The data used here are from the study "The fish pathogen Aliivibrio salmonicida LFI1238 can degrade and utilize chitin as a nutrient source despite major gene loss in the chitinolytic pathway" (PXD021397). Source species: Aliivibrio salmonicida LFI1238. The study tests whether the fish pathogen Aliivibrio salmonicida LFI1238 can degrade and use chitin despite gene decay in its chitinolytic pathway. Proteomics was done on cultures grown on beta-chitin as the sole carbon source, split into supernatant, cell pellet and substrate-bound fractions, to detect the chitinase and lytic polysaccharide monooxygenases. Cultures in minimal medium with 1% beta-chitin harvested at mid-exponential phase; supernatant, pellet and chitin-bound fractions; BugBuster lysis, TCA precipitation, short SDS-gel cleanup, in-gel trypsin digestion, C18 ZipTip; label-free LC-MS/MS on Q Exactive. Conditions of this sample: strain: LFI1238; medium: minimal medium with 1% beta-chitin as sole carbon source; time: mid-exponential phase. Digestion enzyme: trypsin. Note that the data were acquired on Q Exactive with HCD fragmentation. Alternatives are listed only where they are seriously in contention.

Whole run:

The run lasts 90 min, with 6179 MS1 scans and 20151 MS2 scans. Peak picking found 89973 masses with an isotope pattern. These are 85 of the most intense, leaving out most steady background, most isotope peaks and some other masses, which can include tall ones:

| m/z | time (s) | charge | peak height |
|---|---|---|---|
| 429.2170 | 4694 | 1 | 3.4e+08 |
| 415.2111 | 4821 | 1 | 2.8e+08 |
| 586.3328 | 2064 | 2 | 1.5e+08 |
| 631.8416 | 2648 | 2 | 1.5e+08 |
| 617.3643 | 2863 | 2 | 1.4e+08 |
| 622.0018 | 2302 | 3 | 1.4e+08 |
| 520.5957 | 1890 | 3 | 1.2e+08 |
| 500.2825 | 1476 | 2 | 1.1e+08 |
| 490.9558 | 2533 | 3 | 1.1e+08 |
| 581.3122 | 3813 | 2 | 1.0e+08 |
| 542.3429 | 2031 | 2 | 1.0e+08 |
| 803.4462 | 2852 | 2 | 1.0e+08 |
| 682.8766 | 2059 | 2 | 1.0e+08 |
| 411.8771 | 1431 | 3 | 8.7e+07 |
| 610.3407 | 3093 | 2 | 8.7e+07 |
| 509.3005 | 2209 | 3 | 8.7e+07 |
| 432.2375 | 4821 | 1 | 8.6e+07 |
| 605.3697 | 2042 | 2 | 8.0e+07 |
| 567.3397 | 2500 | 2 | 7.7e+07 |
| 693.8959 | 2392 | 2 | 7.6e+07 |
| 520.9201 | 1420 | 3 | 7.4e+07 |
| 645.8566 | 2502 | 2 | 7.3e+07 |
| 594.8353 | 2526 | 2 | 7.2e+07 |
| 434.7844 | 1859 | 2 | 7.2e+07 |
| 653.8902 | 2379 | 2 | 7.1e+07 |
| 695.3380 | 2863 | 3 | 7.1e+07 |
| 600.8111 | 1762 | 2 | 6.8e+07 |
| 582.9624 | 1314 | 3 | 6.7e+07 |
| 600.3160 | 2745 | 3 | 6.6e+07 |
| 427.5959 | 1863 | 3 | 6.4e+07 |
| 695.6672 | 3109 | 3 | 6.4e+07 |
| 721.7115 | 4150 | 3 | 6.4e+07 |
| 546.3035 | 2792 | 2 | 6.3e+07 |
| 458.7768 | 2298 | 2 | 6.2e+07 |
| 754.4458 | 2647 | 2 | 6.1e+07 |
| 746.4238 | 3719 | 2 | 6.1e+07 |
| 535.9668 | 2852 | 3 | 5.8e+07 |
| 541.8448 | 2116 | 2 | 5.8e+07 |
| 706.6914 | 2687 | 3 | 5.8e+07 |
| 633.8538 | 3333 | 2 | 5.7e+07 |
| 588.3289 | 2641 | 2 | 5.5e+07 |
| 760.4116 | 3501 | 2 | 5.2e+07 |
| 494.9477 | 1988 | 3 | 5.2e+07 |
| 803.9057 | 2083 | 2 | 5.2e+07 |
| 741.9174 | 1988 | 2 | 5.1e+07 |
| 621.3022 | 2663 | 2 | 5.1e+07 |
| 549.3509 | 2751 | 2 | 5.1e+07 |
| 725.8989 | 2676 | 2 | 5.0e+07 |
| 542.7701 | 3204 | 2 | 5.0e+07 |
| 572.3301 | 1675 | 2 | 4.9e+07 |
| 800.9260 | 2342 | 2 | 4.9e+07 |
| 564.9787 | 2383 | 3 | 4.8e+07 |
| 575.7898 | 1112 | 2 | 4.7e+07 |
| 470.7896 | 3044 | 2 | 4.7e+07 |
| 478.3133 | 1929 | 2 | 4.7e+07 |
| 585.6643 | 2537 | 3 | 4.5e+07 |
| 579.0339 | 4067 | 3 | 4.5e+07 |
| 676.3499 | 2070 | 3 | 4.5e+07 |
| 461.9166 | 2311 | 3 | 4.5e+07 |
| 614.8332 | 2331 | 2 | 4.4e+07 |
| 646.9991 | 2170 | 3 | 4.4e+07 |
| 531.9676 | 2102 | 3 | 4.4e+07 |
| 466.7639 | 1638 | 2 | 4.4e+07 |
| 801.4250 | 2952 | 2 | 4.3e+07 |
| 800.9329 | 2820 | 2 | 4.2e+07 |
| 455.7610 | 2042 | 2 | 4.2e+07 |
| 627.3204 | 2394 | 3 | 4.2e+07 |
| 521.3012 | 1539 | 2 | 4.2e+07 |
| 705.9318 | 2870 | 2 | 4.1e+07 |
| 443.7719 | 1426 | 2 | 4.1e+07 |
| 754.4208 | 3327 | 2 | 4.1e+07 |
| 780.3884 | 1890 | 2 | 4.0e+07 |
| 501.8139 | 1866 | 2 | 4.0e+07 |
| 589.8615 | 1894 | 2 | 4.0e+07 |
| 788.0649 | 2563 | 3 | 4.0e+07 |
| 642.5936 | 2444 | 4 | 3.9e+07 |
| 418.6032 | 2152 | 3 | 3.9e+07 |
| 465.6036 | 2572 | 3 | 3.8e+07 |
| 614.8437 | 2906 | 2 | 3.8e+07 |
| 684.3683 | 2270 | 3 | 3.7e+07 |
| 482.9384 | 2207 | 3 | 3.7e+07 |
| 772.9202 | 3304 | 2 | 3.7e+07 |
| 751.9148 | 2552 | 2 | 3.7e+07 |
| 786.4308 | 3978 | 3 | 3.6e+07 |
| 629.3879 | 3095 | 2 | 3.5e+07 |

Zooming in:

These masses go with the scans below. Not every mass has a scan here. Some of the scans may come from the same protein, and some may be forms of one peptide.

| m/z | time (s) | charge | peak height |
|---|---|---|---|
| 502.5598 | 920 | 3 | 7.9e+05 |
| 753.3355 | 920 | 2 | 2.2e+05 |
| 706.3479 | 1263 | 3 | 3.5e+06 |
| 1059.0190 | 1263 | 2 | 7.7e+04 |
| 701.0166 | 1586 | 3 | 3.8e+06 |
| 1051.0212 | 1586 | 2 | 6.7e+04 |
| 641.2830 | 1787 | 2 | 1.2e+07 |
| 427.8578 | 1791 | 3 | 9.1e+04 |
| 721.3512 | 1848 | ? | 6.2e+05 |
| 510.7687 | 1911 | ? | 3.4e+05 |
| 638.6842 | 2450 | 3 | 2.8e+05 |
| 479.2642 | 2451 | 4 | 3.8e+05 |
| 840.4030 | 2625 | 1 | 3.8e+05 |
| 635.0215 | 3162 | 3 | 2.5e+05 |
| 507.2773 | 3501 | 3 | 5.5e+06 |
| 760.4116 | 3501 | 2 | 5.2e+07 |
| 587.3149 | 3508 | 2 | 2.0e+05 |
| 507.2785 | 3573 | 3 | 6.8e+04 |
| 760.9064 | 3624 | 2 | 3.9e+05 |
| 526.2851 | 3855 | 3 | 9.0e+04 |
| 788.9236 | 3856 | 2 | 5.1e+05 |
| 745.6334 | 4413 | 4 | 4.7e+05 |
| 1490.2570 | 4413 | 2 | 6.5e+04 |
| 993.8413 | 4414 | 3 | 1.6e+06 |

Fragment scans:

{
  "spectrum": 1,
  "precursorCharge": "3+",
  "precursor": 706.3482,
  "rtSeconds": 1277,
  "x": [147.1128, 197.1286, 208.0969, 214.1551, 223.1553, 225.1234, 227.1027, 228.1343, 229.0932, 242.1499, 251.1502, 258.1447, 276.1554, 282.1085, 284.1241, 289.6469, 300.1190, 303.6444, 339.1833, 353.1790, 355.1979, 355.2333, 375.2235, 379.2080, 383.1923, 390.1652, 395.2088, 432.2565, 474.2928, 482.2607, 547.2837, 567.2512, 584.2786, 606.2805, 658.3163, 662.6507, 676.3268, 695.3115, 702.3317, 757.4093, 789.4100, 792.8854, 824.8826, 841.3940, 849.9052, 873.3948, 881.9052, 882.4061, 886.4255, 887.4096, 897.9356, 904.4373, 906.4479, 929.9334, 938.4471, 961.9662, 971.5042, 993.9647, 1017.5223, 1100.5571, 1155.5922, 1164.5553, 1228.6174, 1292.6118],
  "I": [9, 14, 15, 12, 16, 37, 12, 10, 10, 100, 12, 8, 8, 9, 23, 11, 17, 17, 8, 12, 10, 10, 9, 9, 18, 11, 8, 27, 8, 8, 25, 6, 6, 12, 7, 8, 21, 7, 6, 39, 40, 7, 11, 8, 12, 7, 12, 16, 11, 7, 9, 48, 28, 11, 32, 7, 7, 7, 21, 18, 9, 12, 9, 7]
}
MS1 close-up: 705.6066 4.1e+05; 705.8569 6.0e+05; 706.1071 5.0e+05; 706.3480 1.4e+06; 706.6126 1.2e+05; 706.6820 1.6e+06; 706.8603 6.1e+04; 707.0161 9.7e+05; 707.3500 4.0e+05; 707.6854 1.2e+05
Best match: IQLNNNQQM[+15.9949]IDLEDREK
How sure: high, 99%
Source protein: Bisucaberin biosynthesis protein C (bibC, B6EP94)
Assignments: 147.1128 y1; 214.1551 a2; 225.1234 b2-NH3; 228.1343 int LN; 229.0932 int NN; 242.1499 b2; 258.1447 y2-H2O; 276.1554 y2; 355.2333 b3; 395.2088 y6²⁺; 432.2565 y3; 547.2837 y4; 658.3163 y5-H2O; 676.3268 y5; 702.3317 y11-NH3²⁺; 789.4100 y6; 792.8854 y13-CH4SO²⁺; 824.8826 y13²⁺; 849.9052 y14-CH4SO²⁺; 873.3948 y14-NH3²⁺; 881.9052 y14²⁺; 882.4061 y14²⁺ iso1; 886.4255 y7-H2O; 887.4096 y7-NH3; 904.4373 y7; 906.4479 y15-CH4SO²⁺; 929.9334 y15-NH3²⁺; 938.4471 y15²⁺; 993.9647 y16-NH3²⁺; 1017.5223 y8; 1100.5571 y9-CH4SO; 1164.5553 y9; 1228.6174 y10-CH4SO; 1292.6118 y10

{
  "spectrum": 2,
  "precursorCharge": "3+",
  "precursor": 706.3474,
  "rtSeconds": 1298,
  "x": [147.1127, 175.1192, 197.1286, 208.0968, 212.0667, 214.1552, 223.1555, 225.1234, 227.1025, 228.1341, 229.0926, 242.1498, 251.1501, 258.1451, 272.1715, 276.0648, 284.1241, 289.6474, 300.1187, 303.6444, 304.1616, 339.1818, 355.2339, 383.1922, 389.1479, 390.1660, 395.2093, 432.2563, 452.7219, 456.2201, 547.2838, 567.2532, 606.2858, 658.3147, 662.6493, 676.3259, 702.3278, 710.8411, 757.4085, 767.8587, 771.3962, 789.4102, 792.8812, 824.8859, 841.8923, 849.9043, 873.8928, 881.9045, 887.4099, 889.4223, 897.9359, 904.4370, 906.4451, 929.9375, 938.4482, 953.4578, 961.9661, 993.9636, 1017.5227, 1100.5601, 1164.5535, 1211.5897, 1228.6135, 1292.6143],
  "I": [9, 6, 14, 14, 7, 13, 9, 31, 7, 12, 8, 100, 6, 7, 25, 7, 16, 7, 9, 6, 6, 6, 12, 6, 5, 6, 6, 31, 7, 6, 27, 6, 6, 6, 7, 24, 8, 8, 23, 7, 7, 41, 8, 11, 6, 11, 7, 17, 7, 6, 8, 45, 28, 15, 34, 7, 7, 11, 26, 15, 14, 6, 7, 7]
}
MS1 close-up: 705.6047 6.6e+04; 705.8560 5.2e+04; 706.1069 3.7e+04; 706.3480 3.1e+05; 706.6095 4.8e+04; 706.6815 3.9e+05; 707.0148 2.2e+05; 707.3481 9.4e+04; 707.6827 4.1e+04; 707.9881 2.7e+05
The same precursor as scan 1 and at about the same time. The peaks in common include that scan's y6²⁺, y7, y8, y9, y10, y13²⁺, y14²⁺ and y15²⁺.
Best match: IQLNNNQQM[+15.9949]IDLEDREK
How sure: high, 99%
Source protein: Bisucaberin biosynthesis protein C (bibC, B6EP94)
Assignments: 147.1127 y1; 214.1552 a2; 225.1234 b2-NH3; 228.1341 int LN; 229.0926 int NN; 242.1498 b2; 258.1451 y2-H2O; 355.2339 b3; 395.2093 y6²⁺; 432.2563 y3; 452.7219 y7²⁺; 456.2201 int LNNN; 547.2838 y4; 658.3147 y5-H2O; 676.3259 y5; 702.3278 y11-NH3²⁺; 710.8411 y11²⁺; 767.8587 y12²⁺; 771.3962 y6-H2O; 789.4102 y6; 792.8812 y13-CH4SO²⁺; 824.8859 y13²⁺; 849.9043 y14-CH4SO²⁺; 881.9045 y14²⁺; 887.4099 y7-NH3; 904.4370 y7; 906.4451 y15-CH4SO²⁺; 929.9375 y15-NH3²⁺; 938.4482 y15²⁺; 993.9636 y16-NH3²⁺; 1017.5227 y8; 1100.5601 y9-CH4SO; 1164.5535 y9; 1228.6135 y10-CH4SO; 1292.6143 y10

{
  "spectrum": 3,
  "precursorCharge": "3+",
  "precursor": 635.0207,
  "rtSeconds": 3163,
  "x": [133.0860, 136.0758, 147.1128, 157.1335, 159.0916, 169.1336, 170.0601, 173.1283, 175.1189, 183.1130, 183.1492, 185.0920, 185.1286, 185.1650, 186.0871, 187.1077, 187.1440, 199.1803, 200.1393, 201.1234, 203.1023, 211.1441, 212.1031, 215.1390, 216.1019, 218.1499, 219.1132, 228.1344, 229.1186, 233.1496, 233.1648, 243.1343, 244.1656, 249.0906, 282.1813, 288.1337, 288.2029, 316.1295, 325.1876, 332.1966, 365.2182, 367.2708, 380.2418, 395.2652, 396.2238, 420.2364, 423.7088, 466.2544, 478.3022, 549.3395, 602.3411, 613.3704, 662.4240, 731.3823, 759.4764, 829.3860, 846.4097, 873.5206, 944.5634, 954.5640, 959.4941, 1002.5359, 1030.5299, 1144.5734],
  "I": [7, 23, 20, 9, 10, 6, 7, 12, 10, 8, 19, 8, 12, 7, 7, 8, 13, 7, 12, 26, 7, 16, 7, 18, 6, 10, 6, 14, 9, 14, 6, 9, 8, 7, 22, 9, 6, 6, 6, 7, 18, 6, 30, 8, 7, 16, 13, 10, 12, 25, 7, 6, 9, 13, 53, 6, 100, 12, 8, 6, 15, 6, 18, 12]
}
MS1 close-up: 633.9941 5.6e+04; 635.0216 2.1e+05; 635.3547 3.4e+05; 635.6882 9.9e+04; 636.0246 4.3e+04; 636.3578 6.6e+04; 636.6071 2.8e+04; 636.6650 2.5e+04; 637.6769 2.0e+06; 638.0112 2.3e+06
Best match: NLRFAEDIANPLALFAK
How sure: high, 99%
Source protein: Bisucaberin biosynthesis protein C (bibC, B6EP94)
Assignments: 147.1128 y1; 157.1335 int IA-CO; 183.1130 y3²⁺; 183.1492 int PL-CO; 185.1286 int IA; 186.0871 int AN; 200.1393 a2; 201.1234 y2-NH3; 211.1441 int PL; 212.1031 int NP; 218.1499 y2; 219.1132 int FA; 228.1344 b2; 229.1186 int DI; 282.1813 int PLA; 325.1876 int NPL; 332.1966 int ALF; 365.2182 y3; 380.2418 y7²⁺; 395.2652 int PLAL; 396.2238 int IANP; 423.7088 b7²⁺; 478.3022 y4; 549.3395 y5; 602.3411 b5; 613.3704 int PLALFA; 662.4240 y6; 731.3823 b6; 759.4764 y7; 829.3860 b7-NH3; 846.4097 b7; 873.5206 y8; 944.5634 y9; 959.4941 b8; 1002.5359 a9; 1030.5299 b9; 1144.5734 b10

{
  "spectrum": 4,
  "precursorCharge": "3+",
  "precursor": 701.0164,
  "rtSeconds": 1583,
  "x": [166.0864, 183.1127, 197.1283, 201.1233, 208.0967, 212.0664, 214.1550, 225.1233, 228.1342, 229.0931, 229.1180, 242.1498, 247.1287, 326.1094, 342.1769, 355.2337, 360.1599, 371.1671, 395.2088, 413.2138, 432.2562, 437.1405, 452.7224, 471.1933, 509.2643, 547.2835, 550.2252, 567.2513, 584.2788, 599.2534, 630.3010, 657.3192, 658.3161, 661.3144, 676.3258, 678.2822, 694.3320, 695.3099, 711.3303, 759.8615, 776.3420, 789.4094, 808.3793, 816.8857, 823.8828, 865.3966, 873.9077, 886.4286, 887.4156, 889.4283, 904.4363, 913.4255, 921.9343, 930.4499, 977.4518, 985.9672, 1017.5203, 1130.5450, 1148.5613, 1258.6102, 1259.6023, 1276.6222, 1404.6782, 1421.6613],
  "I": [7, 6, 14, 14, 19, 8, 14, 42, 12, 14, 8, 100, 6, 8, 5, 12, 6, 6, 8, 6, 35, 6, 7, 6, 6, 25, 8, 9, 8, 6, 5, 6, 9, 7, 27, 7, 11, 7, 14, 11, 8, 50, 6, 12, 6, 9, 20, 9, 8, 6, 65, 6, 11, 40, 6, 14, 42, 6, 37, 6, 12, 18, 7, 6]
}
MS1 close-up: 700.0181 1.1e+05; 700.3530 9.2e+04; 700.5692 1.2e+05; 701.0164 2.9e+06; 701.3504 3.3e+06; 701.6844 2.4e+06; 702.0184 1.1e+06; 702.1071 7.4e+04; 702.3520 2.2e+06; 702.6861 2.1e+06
Relative to scan 2, the neutral mass is about 15.99 Da lighter. Shared peaks include that scan's y3, y4, y5, y6, y6²⁺, y7, y7²⁺ and y8. Shifted by that mass, divided by the ion's charge: that scan's y9 to 1148.5613, y10 to 1276.6222, y12²⁺ to 759.8615, y13²⁺ to 816.8857, y14²⁺ to 873.9077.
Best match: IQLNNNQQMIDLEDREK
How sure: high, 99%
Source protein: Bisucaberin biosynthesis protein C (bibC, B6EP94)
Assignments: 201.1233 int ID-CO; 214.1550 a2; 225.1233 b2-NH3; 228.1342 int LN; 229.0931 int NN; 229.1180 int ID; 242.1498 b2; 342.1769 int LNN; 355.2337 b3; 360.1599 int MID; 371.1671 int NQQ; 395.2088 y6²⁺; 432.2562 y3; 452.7224 y7²⁺; 471.1933 int NNNQ; 509.2643 y8²⁺; 547.2835 y4; 630.3010 y10-NH3²⁺; 658.3161 y5-H2O; 676.3258 y5; 694.3320 y11-NH3²⁺; 759.8615 y12²⁺; 789.4094 y6; 816.8857 y13²⁺; 865.3966 y14-NH3²⁺; 873.9077 y14²⁺; 886.4286 y7-H2O; 887.4156 y7-NH3; 904.4363 y7; 921.9343 y15-NH3²⁺; 930.4499 y15²⁺; 985.9672 y16-NH3²⁺; 1017.5203 y8; 1130.5450 y9-H2O; 1148.5613 y9; 1258.6102 y10-H2O; 1259.6023 y10-NH3; 1276.6222 y10; 1404.6782 y11

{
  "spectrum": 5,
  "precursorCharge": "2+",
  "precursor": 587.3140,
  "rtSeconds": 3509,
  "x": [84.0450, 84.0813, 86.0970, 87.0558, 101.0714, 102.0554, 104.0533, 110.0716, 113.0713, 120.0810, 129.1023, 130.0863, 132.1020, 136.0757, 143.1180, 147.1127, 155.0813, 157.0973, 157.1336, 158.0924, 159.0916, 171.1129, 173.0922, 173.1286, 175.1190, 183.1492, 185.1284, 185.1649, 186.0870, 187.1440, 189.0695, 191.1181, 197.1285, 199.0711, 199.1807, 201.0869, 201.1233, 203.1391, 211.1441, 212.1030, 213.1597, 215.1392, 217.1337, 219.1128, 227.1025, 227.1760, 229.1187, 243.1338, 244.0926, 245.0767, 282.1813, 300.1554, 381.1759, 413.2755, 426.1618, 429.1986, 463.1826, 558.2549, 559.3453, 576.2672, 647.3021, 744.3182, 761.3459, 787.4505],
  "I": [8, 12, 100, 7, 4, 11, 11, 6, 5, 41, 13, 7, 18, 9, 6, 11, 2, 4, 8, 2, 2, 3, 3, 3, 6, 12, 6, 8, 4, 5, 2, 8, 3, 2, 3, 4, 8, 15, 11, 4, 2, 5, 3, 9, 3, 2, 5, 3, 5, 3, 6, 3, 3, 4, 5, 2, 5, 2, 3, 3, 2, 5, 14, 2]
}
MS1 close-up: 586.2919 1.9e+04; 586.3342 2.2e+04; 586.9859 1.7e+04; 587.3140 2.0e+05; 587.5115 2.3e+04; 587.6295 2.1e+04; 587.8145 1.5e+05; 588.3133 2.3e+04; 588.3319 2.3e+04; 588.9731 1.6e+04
Best match: FAEDIANPLAL
How sure: high, 99%
Source protein: Bisucaberin biosynthesis protein C (bibC, B6EP94)
Assignments: 84.0450 imm. E-H2O; 86.0970 imm. L/I; 87.0558 imm. N; 102.0554 imm. E; 120.0810 imm. F; 132.1020 y1; 158.0924 int AN-CO; 173.0922 int AE-CO; 183.1492 int PL-CO; 185.1284 y2-H2O; 186.0870 int AN; 191.1181 a2; 201.0869 int AE; 201.1233 int DI-CO; 203.1391 y2; 211.1441 int PL; 212.1030 int NP; 219.1128 b2; 229.1187 int DI; 245.0767 int ED; 282.1813 int PLA; 300.1554 int DIA; 413.2755 y4; 429.1986 int AEDI; 463.1826 b4; 558.2549 b5-H2O; 576.2672 b5; 647.3021 b6; 744.3182 b7-NH3; 761.3459 b7

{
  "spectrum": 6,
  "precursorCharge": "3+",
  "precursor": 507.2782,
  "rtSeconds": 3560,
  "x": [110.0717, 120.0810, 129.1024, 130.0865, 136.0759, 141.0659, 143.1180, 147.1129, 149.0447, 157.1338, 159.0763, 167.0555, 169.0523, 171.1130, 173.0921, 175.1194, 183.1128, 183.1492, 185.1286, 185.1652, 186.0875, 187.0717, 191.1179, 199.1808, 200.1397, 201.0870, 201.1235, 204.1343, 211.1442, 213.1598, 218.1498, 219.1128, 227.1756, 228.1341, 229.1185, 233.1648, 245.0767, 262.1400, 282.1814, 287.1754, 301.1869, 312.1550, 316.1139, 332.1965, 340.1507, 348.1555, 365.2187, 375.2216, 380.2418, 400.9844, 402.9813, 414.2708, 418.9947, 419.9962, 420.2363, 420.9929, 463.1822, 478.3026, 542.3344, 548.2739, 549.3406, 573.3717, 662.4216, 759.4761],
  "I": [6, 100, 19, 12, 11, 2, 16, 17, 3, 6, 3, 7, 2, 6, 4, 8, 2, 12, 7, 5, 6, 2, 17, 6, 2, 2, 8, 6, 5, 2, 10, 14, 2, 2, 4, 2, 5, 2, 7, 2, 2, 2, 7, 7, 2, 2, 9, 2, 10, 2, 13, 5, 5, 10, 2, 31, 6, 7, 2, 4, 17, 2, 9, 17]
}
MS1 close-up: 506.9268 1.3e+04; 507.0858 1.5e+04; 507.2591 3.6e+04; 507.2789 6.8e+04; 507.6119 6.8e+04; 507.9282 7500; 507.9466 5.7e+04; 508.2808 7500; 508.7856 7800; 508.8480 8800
Compared with scan 5, this peptide measures about 346.20 Da heavier. Recurring here: that scan's b2 and b4. Shifted by that mass: scan 5's y1 to 478.3026 (y4 here), y2 to 549.3406 (y5 here), y4 to 759.4761 (y7 here).
Best match: FAEDIANPLALFAK
How sure: high, 99%
Source protein: Bisucaberin biosynthesis protein C (bibC, B6EP94)
Assignments: 120.0810 imm. F; 129.1024 y1-H2O; 130.0865 y1-NH3; 147.1129 y1; 157.1338 int IA-CO; 173.0921 int AE-CO; 183.1128 y3²⁺; 183.1492 int PL-CO; 185.1286 int IA; 186.0875 int AN; 191.1179 a2; 200.1397 y2-H2O; 201.0870 int AE; 201.1235 y2-NH3; 211.1442 int PL; 218.1498 y2; 219.1128 b2; 229.1185 int DI; 245.0767 int ED; 282.1814 int PLA; 316.1139 int AED; 332.1965 int ALF; 348.1555 b3; 365.2187 y3; 380.2418 y7²⁺; 463.1822 b4; 478.3026 y4; 542.3344 int PLALF; 549.3406 y5; 662.4216 y6; 759.4761 y7

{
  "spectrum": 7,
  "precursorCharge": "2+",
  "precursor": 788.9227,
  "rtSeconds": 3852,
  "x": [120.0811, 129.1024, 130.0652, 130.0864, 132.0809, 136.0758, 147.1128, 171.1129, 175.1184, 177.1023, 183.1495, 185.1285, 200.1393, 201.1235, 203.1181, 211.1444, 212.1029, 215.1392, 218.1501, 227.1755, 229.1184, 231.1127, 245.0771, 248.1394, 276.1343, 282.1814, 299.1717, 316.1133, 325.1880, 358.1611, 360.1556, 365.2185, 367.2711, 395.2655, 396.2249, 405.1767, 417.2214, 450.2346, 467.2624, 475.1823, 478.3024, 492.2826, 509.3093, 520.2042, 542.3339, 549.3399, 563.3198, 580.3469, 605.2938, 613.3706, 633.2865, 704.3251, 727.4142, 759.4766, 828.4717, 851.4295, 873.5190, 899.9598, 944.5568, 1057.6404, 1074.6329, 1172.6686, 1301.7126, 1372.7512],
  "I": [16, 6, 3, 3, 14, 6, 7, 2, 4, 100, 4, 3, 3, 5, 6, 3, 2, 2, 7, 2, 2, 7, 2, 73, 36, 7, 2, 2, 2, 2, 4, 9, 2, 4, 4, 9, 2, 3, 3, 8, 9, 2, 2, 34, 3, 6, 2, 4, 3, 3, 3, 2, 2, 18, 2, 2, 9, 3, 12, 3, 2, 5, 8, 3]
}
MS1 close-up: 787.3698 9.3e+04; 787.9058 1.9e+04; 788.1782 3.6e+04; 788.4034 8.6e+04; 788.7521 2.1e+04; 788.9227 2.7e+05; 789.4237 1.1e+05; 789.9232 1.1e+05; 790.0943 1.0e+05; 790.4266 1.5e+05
Against scan 6, this peptide measures about 57.02 Da heavier. The peaks in common include that scan's y1, y2, y3, y4, y5 and y7. Moved by the same mass: scan 6's b2 to 276.1343, b3 to 405.1767, b4 to 520.2042.
Best match: [+57.0215]-FAEDIANPLALFAK
How sure: fairly high, 90%
Source protein: Bisucaberin biosynthesis protein C (bibC, B6EP94)
Assignments: 120.0811 imm. F; 129.1024 y1-H2O; 130.0864 y1-NH3; 147.1128 y1; 177.1023 a1; 183.1495 int PL-CO; 185.1285 int IA; 200.1393 y2-H2O; 201.1235 y2-NH3; 211.1444 int PL; 212.1029 int NP; 218.1501 y2; 229.1184 int DI; 245.0771 int ED; 248.1394 a2; 276.1343 b2; 282.1814 int PLA; 299.1717 int IAN; 316.1133 int AED; 325.1880 int NPL; 358.1611 int EDI; 365.2185 y3; 395.2655 int PLAL; 396.2249 int IANP; 405.1767 b3; 478.3024 y4; 520.2042 b4; 542.3339 int PLALF; 549.3399 y5; 605.2938 a5; 613.3706 int PLALFA; 633.2865 b5; 704.3251 b6; 759.4766 y7; 873.5190 y8; 944.5568 y9; 1057.6404 y10; 1172.6686 y11; 1301.7126 y12; 1372.7512 y13

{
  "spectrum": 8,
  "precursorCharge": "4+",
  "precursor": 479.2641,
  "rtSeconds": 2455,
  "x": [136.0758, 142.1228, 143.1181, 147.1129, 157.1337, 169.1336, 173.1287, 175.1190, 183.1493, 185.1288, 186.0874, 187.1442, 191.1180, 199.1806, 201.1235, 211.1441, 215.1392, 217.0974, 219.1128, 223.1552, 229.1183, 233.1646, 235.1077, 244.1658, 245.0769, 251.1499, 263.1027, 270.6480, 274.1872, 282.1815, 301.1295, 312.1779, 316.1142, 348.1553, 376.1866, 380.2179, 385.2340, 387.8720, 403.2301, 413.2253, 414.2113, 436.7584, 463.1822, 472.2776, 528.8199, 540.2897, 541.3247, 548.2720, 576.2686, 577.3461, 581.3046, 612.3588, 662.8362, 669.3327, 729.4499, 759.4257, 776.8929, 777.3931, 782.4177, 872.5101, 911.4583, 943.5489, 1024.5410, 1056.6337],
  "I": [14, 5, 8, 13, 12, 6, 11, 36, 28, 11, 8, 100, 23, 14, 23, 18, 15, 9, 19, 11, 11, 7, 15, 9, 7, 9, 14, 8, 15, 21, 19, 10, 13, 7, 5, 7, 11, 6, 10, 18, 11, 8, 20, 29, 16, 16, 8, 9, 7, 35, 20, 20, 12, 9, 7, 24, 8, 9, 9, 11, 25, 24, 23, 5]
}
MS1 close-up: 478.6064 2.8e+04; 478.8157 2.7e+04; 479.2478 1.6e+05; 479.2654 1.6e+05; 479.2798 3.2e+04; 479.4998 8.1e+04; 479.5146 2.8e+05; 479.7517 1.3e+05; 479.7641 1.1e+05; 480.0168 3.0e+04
Relative to scan 6, the neutral mass is about 394.21 Da heavier. Recurring here: that scan's b2, b3 and b4. Shifted by that mass, divided by the ion's charge: scan 6's y1 to 541.3247 (y4 here), y2 to 612.3588 (y5 here), y3 to 759.4257 (y6 here), y3²⁺ to 380.2179 (y6²⁺ here), y4 to 872.5101 (y7 here).
Best match: FAEDIANPLALFAKTHR
How sure: high, 99%
Source protein: Bisucaberin biosynthesis protein C (bibC, B6EP94)
Assignments: 175.1190 y1; 191.1180 a2; 219.1128 b2; 282.1815 int PLA; 312.1779 y2; 316.1142 int AED; 348.1553 b3; 380.2179 y6²⁺; 385.2340 y10³⁺; 413.2253 y3; 436.7584 y7²⁺; 463.1822 b4; 472.2776 y8²⁺; 528.8199 y9²⁺; 541.3247 y4; 548.2720 a5; 576.2686 b5; 577.3461 y10²⁺; 612.3588 y5; 759.4257 y6; 872.5101 y7; 943.5489 y8; 1056.6337 y9

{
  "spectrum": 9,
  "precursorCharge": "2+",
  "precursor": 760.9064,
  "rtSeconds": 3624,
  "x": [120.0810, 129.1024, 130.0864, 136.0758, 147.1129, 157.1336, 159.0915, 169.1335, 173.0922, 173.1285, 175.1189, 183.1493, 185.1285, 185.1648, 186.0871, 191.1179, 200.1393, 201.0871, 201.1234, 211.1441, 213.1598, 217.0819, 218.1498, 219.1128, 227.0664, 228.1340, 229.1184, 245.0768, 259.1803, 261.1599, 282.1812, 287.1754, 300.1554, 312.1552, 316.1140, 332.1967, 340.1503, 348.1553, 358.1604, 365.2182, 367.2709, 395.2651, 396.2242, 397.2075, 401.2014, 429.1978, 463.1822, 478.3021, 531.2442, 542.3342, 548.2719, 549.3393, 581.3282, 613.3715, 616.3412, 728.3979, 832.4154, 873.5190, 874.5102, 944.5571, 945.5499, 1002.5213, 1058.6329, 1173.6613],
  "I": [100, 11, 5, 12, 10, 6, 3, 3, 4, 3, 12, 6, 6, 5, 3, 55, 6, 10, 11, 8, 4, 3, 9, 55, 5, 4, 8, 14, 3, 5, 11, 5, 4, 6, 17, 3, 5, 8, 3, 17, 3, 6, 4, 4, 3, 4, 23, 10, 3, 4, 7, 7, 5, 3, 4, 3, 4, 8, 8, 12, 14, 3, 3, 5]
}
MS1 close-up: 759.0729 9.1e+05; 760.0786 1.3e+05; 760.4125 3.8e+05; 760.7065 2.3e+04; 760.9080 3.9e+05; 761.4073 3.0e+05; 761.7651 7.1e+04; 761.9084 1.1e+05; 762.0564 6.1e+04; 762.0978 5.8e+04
Against scan 6, this peptide measures about 0.99 Da heavier. Recurring here: scan 6's b2, b3, b4, y1, y2, y3, y4 and y5.
Best match: FAEDIAN[+0.9840]PLALFAK
How sure: fairly high, 90%
Source protein: Bisucaberin biosynthesis protein C (bibC, B6EP94)
Assignments: 120.0810 imm. F; 129.1024 y1-H2O; 130.0864 y1-NH3; 147.1129 y1; 157.1336 int IA-CO; 173.0922 int AE-CO; 183.1493 int PL-CO; 185.1285 int IA; 191.1179 a2; 200.1393 y2-H2O; 201.0871 int AE; 201.1234 y2-NH3; 211.1441 int PL; 217.0819 int ED-CO; 218.1498 y2; 219.1128 b2; 227.0664 int ED-H2O; 229.1184 int DI; 245.0768 int ED; 261.1599 int LF; 282.1812 int PLA; 300.1554 int DIA; 316.1140 int AED; 332.1967 int ALF; 340.1503 int EDI-H2O; 348.1553 b3; 358.1604 int EDI; 365.2182 y3; 395.2651 int PLAL; 397.2075 int IAN[+0.9840]P; 429.1978 int AEDI; 463.1822 b4; 478.3021 y4; 542.3342 int PLALF; 549.3393 y5; 613.3715 int PLALFA; 874.5102 y8; 1058.6329 y10; 1173.6613 y11

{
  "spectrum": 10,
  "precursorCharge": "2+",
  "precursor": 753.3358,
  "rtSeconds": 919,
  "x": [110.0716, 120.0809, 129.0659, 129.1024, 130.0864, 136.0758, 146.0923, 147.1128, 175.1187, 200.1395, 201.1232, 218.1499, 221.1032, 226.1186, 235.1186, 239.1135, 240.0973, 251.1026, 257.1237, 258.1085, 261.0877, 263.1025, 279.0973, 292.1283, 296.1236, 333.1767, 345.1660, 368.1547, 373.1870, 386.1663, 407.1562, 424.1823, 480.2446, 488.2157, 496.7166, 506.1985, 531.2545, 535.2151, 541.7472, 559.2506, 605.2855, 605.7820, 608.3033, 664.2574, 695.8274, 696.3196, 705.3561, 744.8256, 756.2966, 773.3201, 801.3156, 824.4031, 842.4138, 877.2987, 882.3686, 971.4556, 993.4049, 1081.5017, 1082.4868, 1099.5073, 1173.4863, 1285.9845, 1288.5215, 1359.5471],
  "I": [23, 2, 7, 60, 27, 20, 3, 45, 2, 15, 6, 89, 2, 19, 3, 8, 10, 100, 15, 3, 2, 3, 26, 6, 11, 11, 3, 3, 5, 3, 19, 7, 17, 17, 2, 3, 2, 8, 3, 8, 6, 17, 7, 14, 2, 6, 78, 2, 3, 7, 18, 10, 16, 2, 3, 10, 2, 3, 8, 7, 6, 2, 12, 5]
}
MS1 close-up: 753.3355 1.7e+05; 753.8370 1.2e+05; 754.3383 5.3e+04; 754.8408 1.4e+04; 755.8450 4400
Best match: DYQQEHPQFDAK
How sure: high, 99%
Source protein: Bisucaberin biosynthesis protein C (bibC, B6EP94)
Assignments: 110.0716 imm. H; 120.0809 imm. F; 129.1024 y1-H2O; 130.0864 y1-NH3; 136.0758 imm. Y; 147.1128 y1; 200.1395 y2-H2O; 201.1232 y2-NH3; 218.1499 y2; 226.1186 int PQ; 235.1186 int HP; 240.0973 int QE-H2O; 251.1026 a2; 257.1237 int QQ; 258.1085 int QE; 261.0877 b2-H2O; 263.1025 int FD; 279.0973 b2; 292.1283 int YQ; 333.1767 y3; 368.1547 int QQE-H2O; 373.1870 int PQF; 386.1663 int QQE; 407.1562 b3; 480.2446 y4; 488.2157 int PQFD; 535.2151 b4; 541.7472 y9-NH3²⁺; 559.2506 int PQFDA; 605.2855 y10-H2O²⁺; 605.7820 y10-NH3²⁺; 608.3033 y5; 664.2574 b5; 695.8274 y11²⁺; 705.3561 y6; 744.8256 parent-NH3²⁺; 773.3201 a6; 801.3156 b6; 824.4031 y7-H2O; 842.4138 y7; 971.4556 y8; 1081.5017 y9-H2O; 1082.4868 y9-NH3; 1099.5073 y9; 1173.4863 b9; 1288.5215 b10; 1359.5471 b11

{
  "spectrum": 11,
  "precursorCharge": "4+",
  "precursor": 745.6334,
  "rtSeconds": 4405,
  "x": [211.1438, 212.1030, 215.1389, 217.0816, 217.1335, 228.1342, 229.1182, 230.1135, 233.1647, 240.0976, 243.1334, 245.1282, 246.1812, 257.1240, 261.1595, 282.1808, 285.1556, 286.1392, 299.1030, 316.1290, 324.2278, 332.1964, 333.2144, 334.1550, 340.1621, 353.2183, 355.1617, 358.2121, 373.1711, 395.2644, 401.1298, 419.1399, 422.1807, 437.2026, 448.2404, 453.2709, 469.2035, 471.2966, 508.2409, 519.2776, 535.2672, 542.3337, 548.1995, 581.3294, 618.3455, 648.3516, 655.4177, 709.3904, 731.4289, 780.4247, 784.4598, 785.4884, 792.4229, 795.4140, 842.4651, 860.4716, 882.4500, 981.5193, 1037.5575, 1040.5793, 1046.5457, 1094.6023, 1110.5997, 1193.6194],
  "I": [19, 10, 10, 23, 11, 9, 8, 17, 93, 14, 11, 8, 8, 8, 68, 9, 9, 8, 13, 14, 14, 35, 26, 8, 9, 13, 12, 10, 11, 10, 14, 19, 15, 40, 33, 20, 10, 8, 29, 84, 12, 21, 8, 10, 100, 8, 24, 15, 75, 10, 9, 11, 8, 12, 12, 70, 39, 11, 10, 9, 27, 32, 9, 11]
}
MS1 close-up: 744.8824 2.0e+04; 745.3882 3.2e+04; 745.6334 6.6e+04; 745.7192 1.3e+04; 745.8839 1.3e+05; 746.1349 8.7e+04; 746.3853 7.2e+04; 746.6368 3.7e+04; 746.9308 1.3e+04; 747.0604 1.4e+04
Best match: FIAPLLEQQTQVSESDFWEIVADSVK
How sure: high, 99%
Source protein: Bisucaberin biosynthesis protein C (bibC, B6EP94)
Assignments: 211.1438 int PL; 212.1030 int QT-H2O; 215.1389 int LE-CO; 217.0816 int SE; 228.1342 int QV; 230.1135 int QT; 233.1647 a2; 243.1334 int LE; 246.1812 y2; 257.1240 int QQ; 261.1595 b2; 282.1808 int IAP; 286.1392 int VAD; 316.1290 int WE; 324.2278 int PLL; 332.1964 b3; 333.2144 y3; 334.1550 int FW; 373.1711 int VADS; 395.2644 int IAPL; 419.1399 int SESD; 448.2404 y4; 453.2709 int PLLE; 519.2776 y5; 542.3337 b5; 581.3294 int PLLEQ; 618.3455 y6; 655.4177 b6; 709.3904 int PLLEQQ; 731.4289 y7; 784.4598 b7; 842.4651 y8-H2O; 860.4716 y8; 1040.5793 b9; 1046.5457 y9; 1193.6194 y10

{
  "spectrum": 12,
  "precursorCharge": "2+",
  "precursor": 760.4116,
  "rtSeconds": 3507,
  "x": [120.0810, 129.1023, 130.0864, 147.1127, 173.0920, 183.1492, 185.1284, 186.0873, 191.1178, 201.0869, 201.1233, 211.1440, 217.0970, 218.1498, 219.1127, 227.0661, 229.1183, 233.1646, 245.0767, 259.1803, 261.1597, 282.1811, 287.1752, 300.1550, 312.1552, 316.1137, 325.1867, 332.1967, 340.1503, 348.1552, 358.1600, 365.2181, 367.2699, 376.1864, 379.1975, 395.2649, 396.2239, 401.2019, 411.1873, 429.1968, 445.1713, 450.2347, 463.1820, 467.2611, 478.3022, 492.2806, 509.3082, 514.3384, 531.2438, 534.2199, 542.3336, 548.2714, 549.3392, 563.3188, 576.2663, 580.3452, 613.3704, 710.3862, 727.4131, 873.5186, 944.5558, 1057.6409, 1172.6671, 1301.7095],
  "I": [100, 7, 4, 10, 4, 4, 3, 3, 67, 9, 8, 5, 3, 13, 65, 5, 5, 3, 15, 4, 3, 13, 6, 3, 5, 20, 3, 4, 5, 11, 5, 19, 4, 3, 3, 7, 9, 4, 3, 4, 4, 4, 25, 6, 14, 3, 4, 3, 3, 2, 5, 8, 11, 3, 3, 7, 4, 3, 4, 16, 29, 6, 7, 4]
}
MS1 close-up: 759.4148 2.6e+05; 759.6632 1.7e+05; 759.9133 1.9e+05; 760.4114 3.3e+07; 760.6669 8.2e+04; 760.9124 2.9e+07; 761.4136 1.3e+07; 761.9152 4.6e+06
The same neutral mass as scan 6, at another charge. The peaks in common include scan 6's b2, b3, b4, y1, y2, y3, y4 and y5.
Best match: FAEDIANPLALFAK
How sure: high, 99%
Source protein: Bisucaberin biosynthesis protein C (bibC, B6EP94)
Assignments: 120.0810 imm. F; 129.1023 y1-H2O; 130.0864 y1-NH3; 147.1127 y1; 173.0920 int AE-CO; 183.1492 int PL-CO; 185.1284 int IA; 186.0873 int AN; 191.1178 a2; 201.0869 int AE; 201.1233 y2-NH3; 211.1440 int PL; 218.1498 y2; 219.1127 b2; 227.0661 int ED-H2O; 229.1183 int DI; 233.1646 int LF-CO; 245.0767 int ED; 261.1597 int LF; 282.1811 int PLA; 300.1550 int DIA; 316.1137 int AED; 325.1867 int NPL; 332.1967 int ALF; 340.1503 int EDI-H2O; 348.1552 b3; 358.1600 int EDI; 365.2181 y3; 395.2649 int PLAL; 396.2239 int IANP; 429.1968 int AEDI; 445.1713 b4-H2O; 463.1820 b4; 478.3022 y4; 542.3336 int PLALF; 548.2714 a5; 549.3392 y5; 576.2663 b5; 613.3704 int PLALFA; 873.5186 y8; 944.5558 y9; 1057.6409 y10; 1172.6671 y11; 1301.7095 y12

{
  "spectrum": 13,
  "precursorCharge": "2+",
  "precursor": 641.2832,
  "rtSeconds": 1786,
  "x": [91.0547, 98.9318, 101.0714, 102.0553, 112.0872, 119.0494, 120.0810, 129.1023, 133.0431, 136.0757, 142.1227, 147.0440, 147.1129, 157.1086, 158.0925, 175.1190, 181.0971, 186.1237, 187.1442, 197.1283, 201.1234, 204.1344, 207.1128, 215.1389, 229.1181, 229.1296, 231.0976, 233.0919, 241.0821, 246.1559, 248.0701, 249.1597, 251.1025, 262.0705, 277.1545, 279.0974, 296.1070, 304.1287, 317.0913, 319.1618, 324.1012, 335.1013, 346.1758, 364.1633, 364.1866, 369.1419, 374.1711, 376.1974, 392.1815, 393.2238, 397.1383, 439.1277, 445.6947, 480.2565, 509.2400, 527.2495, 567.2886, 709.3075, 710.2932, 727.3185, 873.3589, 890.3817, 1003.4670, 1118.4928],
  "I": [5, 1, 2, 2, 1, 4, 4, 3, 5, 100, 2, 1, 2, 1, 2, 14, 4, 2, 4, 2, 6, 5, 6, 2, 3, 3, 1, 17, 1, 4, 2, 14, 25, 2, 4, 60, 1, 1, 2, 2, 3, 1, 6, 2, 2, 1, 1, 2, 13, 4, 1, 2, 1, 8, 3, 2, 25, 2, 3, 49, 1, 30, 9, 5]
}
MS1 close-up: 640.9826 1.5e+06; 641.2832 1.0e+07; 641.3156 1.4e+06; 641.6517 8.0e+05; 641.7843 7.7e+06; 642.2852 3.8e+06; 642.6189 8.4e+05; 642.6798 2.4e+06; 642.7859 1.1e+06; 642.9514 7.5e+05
Best match: YDLYC[+57.0215]SSFAR
How sure: high, 99%
Source protein: Bisucaberin biosynthesis protein C (bibC, B6EP94)
Assignments: 112.0872 imm. R-NH3; 120.0810 imm. F; 133.0431 imm. C(cam); 136.0757 imm. Y; 157.1086 y1-H2O; 158.0925 y1-NH3; 175.1190 y1; 201.1234 int DL-CO; 229.1181 int DL; 229.1296 y2-NH3; 246.1559 y2; 248.0701 int C[+57.0215]S; 249.1597 int LY-CO; 251.1025 a2; 277.1545 int LY; 279.0974 b2; 296.1070 int YC[+57.0215]-CO; 317.0913 int C[+57.0215]SS-H2O; 324.1012 int YC[+57.0215]; 335.1013 int C[+57.0215]SS; 364.1633 y6²⁺; 364.1866 a3; 374.1711 b3-H2O; 376.1974 y3-NH3; 392.1815 b3; 393.2238 y3; 445.6947 y7²⁺; 480.2565 y4; 567.2886 y5; 709.3075 y6-H2O; 710.2932 y6-NH3; 727.3185 y6; 873.3589 y7-NH3; 890.3817 y7; 1003.4670 y8; 1118.4928 y9

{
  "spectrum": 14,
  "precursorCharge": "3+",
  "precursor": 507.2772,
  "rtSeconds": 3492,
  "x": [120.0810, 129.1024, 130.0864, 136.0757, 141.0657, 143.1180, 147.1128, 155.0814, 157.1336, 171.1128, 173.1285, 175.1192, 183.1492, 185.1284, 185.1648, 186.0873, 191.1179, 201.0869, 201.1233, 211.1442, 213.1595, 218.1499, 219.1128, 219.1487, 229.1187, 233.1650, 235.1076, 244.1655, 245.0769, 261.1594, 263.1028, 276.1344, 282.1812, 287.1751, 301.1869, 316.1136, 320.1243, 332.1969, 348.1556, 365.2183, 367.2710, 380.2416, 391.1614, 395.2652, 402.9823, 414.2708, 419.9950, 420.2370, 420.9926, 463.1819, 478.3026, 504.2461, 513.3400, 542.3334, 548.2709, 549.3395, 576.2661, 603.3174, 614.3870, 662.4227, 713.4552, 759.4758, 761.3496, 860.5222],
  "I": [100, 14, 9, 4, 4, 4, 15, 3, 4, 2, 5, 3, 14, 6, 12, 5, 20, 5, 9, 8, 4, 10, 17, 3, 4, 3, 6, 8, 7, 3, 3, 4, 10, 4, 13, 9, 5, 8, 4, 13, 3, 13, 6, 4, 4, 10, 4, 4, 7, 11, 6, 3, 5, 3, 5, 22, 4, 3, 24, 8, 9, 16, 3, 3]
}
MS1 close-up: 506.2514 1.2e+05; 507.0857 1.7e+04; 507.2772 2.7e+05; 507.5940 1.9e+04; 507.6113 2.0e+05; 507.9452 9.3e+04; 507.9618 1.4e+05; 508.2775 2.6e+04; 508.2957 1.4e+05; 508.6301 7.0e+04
The same neutral mass as scan 12, at another charge and at about the same time. Shared peaks include scan 12's b3, b4, b5, y1, y2, y3, y4 and y5.
Best match: FAEDIANPLALFAK
How sure: high, 99%
Source protein: Bisucaberin biosynthesis protein C (bibC, B6EP94)
Assignments: 120.0810 imm. F; 129.1024 y1-H2O; 130.0864 y1-NH3; 147.1128 y1; 157.1336 int IA-CO; 183.1492 int PL-CO; 185.1284 int IA; 186.0873 int AN; 191.1179 a2; 201.0869 int AE; 201.1233 y2-NH3; 211.1442 int PL; 218.1499 y2; 219.1128 b2; 229.1187 int DI; 233.1650 int LF-CO; 245.0769 int ED; 261.1594 int LF; 282.1812 int PLA; 316.1136 int AED; 332.1969 int ALF; 348.1556 b3; 365.2183 y3; 380.2416 y7²⁺; 395.2652 int PLAL; 463.1819 b4; 478.3026 y4; 542.3334 int PLALF; 548.2709 a5; 549.3395 y5; 576.2661 b5; 662.4227 y6; 759.4758 y7; 761.3496 b7

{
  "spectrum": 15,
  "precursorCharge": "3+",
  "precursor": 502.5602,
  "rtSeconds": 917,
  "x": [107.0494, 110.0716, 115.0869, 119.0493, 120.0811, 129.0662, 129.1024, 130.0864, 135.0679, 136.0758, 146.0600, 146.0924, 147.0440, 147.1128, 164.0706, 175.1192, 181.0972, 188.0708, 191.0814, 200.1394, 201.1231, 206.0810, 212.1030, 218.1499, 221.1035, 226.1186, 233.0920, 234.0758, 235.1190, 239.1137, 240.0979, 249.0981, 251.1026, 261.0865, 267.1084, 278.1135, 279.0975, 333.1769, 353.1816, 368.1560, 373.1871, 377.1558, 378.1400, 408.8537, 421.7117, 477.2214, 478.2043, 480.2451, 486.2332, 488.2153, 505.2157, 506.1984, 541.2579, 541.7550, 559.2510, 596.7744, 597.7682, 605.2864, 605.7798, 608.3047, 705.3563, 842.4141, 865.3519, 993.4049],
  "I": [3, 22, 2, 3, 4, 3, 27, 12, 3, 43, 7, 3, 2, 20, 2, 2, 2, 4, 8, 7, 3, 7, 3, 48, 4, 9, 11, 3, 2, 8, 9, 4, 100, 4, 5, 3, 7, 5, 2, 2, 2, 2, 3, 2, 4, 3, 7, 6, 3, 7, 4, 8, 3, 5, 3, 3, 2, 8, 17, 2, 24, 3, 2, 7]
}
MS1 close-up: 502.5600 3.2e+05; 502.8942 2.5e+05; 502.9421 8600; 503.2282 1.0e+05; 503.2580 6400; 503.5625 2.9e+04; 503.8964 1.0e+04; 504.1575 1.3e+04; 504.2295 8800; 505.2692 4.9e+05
The same neutral mass as scan 10, at another charge and at about the same time. The peaks in common include that scan's b2, y1, y2, y3, y4, y5, y6 and y7.
Best match: DYQQEHPQFDAK
How sure: high, 99%
Source protein: Bisucaberin biosynthesis protein C (bibC, B6EP94)
Assignments: 110.0716 imm. H; 120.0811 imm. F; 129.1024 y1-H2O; 130.0864 y1-NH3; 136.0758 imm. Y; 147.1128 y1; 200.1394 y2-H2O; 201.1231 y2-NH3; 218.1499 y2; 226.1186 int PQ; 235.1190 int HP; 239.1137 int EH-CO; 249.0981 int EH-H2O; 251.1026 a2; 261.0865 b2-H2O; 267.1084 int EH; 279.0975 b2; 333.1769 y3; 353.1816 y6²⁺; 373.1871 int PQF; 421.7117 y7²⁺; 480.2451 y4; 486.2332 y8²⁺; 488.2153 int PQFD; 541.2579 y9-H2O²⁺; 559.2510 int PQFDA; 605.2864 y10-H2O²⁺; 605.7798 y10-NH3²⁺; 608.3047 y5; 705.3563 y6; 842.4141 y7

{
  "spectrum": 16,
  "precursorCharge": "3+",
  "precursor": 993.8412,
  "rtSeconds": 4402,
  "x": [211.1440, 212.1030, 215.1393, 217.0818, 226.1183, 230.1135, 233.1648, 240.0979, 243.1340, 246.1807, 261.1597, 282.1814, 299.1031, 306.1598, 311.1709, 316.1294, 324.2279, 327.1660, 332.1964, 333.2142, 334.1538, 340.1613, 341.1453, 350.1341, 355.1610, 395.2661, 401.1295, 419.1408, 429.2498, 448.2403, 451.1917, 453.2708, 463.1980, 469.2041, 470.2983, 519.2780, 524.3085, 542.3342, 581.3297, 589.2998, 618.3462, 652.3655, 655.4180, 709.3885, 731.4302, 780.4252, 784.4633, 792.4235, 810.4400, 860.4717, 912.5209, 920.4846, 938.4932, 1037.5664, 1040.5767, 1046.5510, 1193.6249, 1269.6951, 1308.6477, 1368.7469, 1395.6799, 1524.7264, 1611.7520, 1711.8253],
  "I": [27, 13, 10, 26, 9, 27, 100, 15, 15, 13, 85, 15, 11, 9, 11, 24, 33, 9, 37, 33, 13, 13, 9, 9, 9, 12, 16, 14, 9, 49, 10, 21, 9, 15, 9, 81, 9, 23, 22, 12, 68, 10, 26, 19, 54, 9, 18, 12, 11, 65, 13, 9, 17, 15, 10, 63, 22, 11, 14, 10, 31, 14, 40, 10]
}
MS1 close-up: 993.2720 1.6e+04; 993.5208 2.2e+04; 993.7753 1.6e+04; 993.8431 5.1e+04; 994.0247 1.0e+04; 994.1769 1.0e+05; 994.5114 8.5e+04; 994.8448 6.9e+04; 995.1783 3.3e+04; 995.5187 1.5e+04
Same neutral mass as scan 11, at another charge and at about the same time. Shared peaks include that scan's y3, y4, y5, y6, y7, y8, y9 and y10.
Best match: FIAPLLEQQTQVSESDFWEIVADSVK
How sure: high, 99%
Source protein: Bisucaberin biosynthesis protein C (bibC, B6EP94)
Assignments: 211.1440 int PL; 212.1030 int QT-H2O; 215.1393 int LE-CO; 217.0818 int SE; 230.1135 int QT; 233.1648 a2; 243.1340 int LE; 246.1807 y2; 261.1597 b2; 282.1814 int IAP; 306.1598 int FW-CO; 316.1294 int WE; 324.2279 int PLL; 332.1964 b3; 333.2142 y3; 334.1538 int FW; 350.1341 int SDF; 395.2661 int IAPL; 419.1408 int SESD; 429.2498 b4; 448.2403 y4; 453.2708 int PLLE; 463.1980 int FWE; 519.2780 y5; 542.3342 b5; 581.3297 int PLLEQ; 618.3462 y6; 655.4180 b6; 709.3885 int PLLEQQ; 731.4302 y7; 784.4633 b7; 860.4717 y8; 912.5209 b8; 1040.5767 b9; 1046.5510 y9; 1193.6249 y10; 1269.6951 b11; 1308.6477 y11; 1368.7469 b12; 1395.6799 y12; 1524.7264 y13; 1611.7520 y14

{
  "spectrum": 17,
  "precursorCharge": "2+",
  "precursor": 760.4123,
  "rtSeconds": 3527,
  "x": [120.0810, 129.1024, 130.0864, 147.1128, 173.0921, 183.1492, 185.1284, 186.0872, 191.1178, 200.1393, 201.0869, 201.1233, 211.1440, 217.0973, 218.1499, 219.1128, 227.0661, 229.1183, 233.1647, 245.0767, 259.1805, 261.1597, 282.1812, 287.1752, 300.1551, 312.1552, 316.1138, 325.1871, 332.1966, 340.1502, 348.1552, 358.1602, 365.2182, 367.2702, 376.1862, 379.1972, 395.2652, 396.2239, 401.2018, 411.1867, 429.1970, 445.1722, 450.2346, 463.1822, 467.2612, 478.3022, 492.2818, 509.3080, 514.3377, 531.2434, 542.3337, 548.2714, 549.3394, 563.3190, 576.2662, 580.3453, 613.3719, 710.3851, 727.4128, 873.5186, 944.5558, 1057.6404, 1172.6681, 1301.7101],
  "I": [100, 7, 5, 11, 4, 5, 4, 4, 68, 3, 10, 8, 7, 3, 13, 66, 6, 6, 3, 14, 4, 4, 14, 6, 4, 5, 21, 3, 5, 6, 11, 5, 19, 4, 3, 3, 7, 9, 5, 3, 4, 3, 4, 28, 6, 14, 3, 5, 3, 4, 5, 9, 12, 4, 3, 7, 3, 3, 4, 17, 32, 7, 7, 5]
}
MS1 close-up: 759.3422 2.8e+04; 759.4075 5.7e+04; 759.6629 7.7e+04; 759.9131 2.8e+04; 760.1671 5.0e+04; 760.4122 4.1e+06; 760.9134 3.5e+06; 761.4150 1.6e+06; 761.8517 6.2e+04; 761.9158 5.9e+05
The same neutral mass as scan 14, at another charge. Recurring here: scan 14's b3, b4, b5, y1, y2, y3, y4 and y5.
Best match: FAEDIANPLALFAK
How sure: high, 99%
Source protein: Bisucaberin biosynthesis protein C (bibC, B6EP94)
Assignments: 120.0810 imm. F; 129.1024 y1-H2O; 130.0864 y1-NH3; 147.1128 y1; 173.0921 int AE-CO; 183.1492 int PL-CO; 185.1284 int IA; 186.0872 int AN; 191.1178 a2; 200.1393 y2-H2O; 201.0869 int AE; 201.1233 y2-NH3; 211.1440 int PL; 218.1499 y2; 219.1128 b2; 227.0661 int ED-H2O; 229.1183 int DI; 233.1647 int LF-CO; 245.0767 int ED; 261.1597 int LF; 282.1812 int PLA; 300.1551 int DIA; 316.1138 int AED; 325.1871 int NPL; 332.1966 int ALF; 340.1502 int EDI-H2O; 348.1552 b3; 358.1602 int EDI; 365.2182 y3; 395.2652 int PLAL; 396.2239 int IANP; 429.1970 int AEDI; 445.1722 b4-H2O; 463.1822 b4; 478.3022 y4; 542.3337 int PLALF; 548.2714 a5; 549.3394 y5; 576.2662 b5; 613.3719 int PLALFA; 873.5186 y8; 944.5558 y9; 1057.6404 y10; 1172.6681 y11; 1301.7101 y12

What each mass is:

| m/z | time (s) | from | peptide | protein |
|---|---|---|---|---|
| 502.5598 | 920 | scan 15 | DYQQEHPQFDAK | bibC |
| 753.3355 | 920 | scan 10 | DYQQEHPQFDAK | bibC |
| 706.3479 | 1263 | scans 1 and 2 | IQLNNNQQM[+15.9949]IDLEDREK | bibC |
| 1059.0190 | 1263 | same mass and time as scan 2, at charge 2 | IQLNNNQQM[+15.9949]IDLEDREK | bibC |
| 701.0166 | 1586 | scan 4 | IQLNNNQQMIDLEDREK | bibC |
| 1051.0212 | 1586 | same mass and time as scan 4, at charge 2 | IQLNNNQQMIDLEDREK | bibC |
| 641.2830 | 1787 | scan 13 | YDLYC[+57.0215]SSFAR | bibC |
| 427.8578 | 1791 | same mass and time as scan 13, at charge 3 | YDLYC[+57.0215]SSFAR | bibC |
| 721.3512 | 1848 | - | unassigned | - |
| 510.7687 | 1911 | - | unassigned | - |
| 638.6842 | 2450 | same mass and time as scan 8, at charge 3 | FAEDIANPLALFAKTHR | bibC |
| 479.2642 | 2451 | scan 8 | FAEDIANPLALFAKTHR | bibC |
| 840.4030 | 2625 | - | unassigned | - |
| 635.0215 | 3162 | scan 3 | NLRFAEDIANPLALFAK | bibC |
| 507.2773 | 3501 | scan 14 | FAEDIANPLALFAK | bibC |
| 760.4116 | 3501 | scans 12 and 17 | FAEDIANPLALFAK | bibC |
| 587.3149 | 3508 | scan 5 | FAEDIANPLAL | bibC |
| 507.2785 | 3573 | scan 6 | FAEDIANPLALFAK | bibC |
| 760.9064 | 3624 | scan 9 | FAEDIAN[+0.9840]PLALFAK | bibC |
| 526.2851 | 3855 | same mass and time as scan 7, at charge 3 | [+57.0215]-FAEDIANPLALFAK | bibC |
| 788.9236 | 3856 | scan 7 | [+57.0215]-FAEDIANPLALFAK | bibC |
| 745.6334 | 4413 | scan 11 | FIAPLLEQQTQVSESDFWEIVADSVK | bibC |
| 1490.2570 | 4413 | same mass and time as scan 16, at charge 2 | FIAPLLEQQTQVSESDFWEIVADSVK | bibC |
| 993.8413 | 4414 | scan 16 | FIAPLLEQQTQVSESDFWEIVADSVK | bibC |

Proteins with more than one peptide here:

- Scans 1, 2, 3, 4, 5, 6, 7, 8, 9, 10, 11, 12, 13, 14, 15, 16 and 17: 8 peptides of Bisucaberin biosynthesis protein C (bibC, B6EP94). These scans cover residues 725-762, 766-775 and 781-817 of its 819 residues.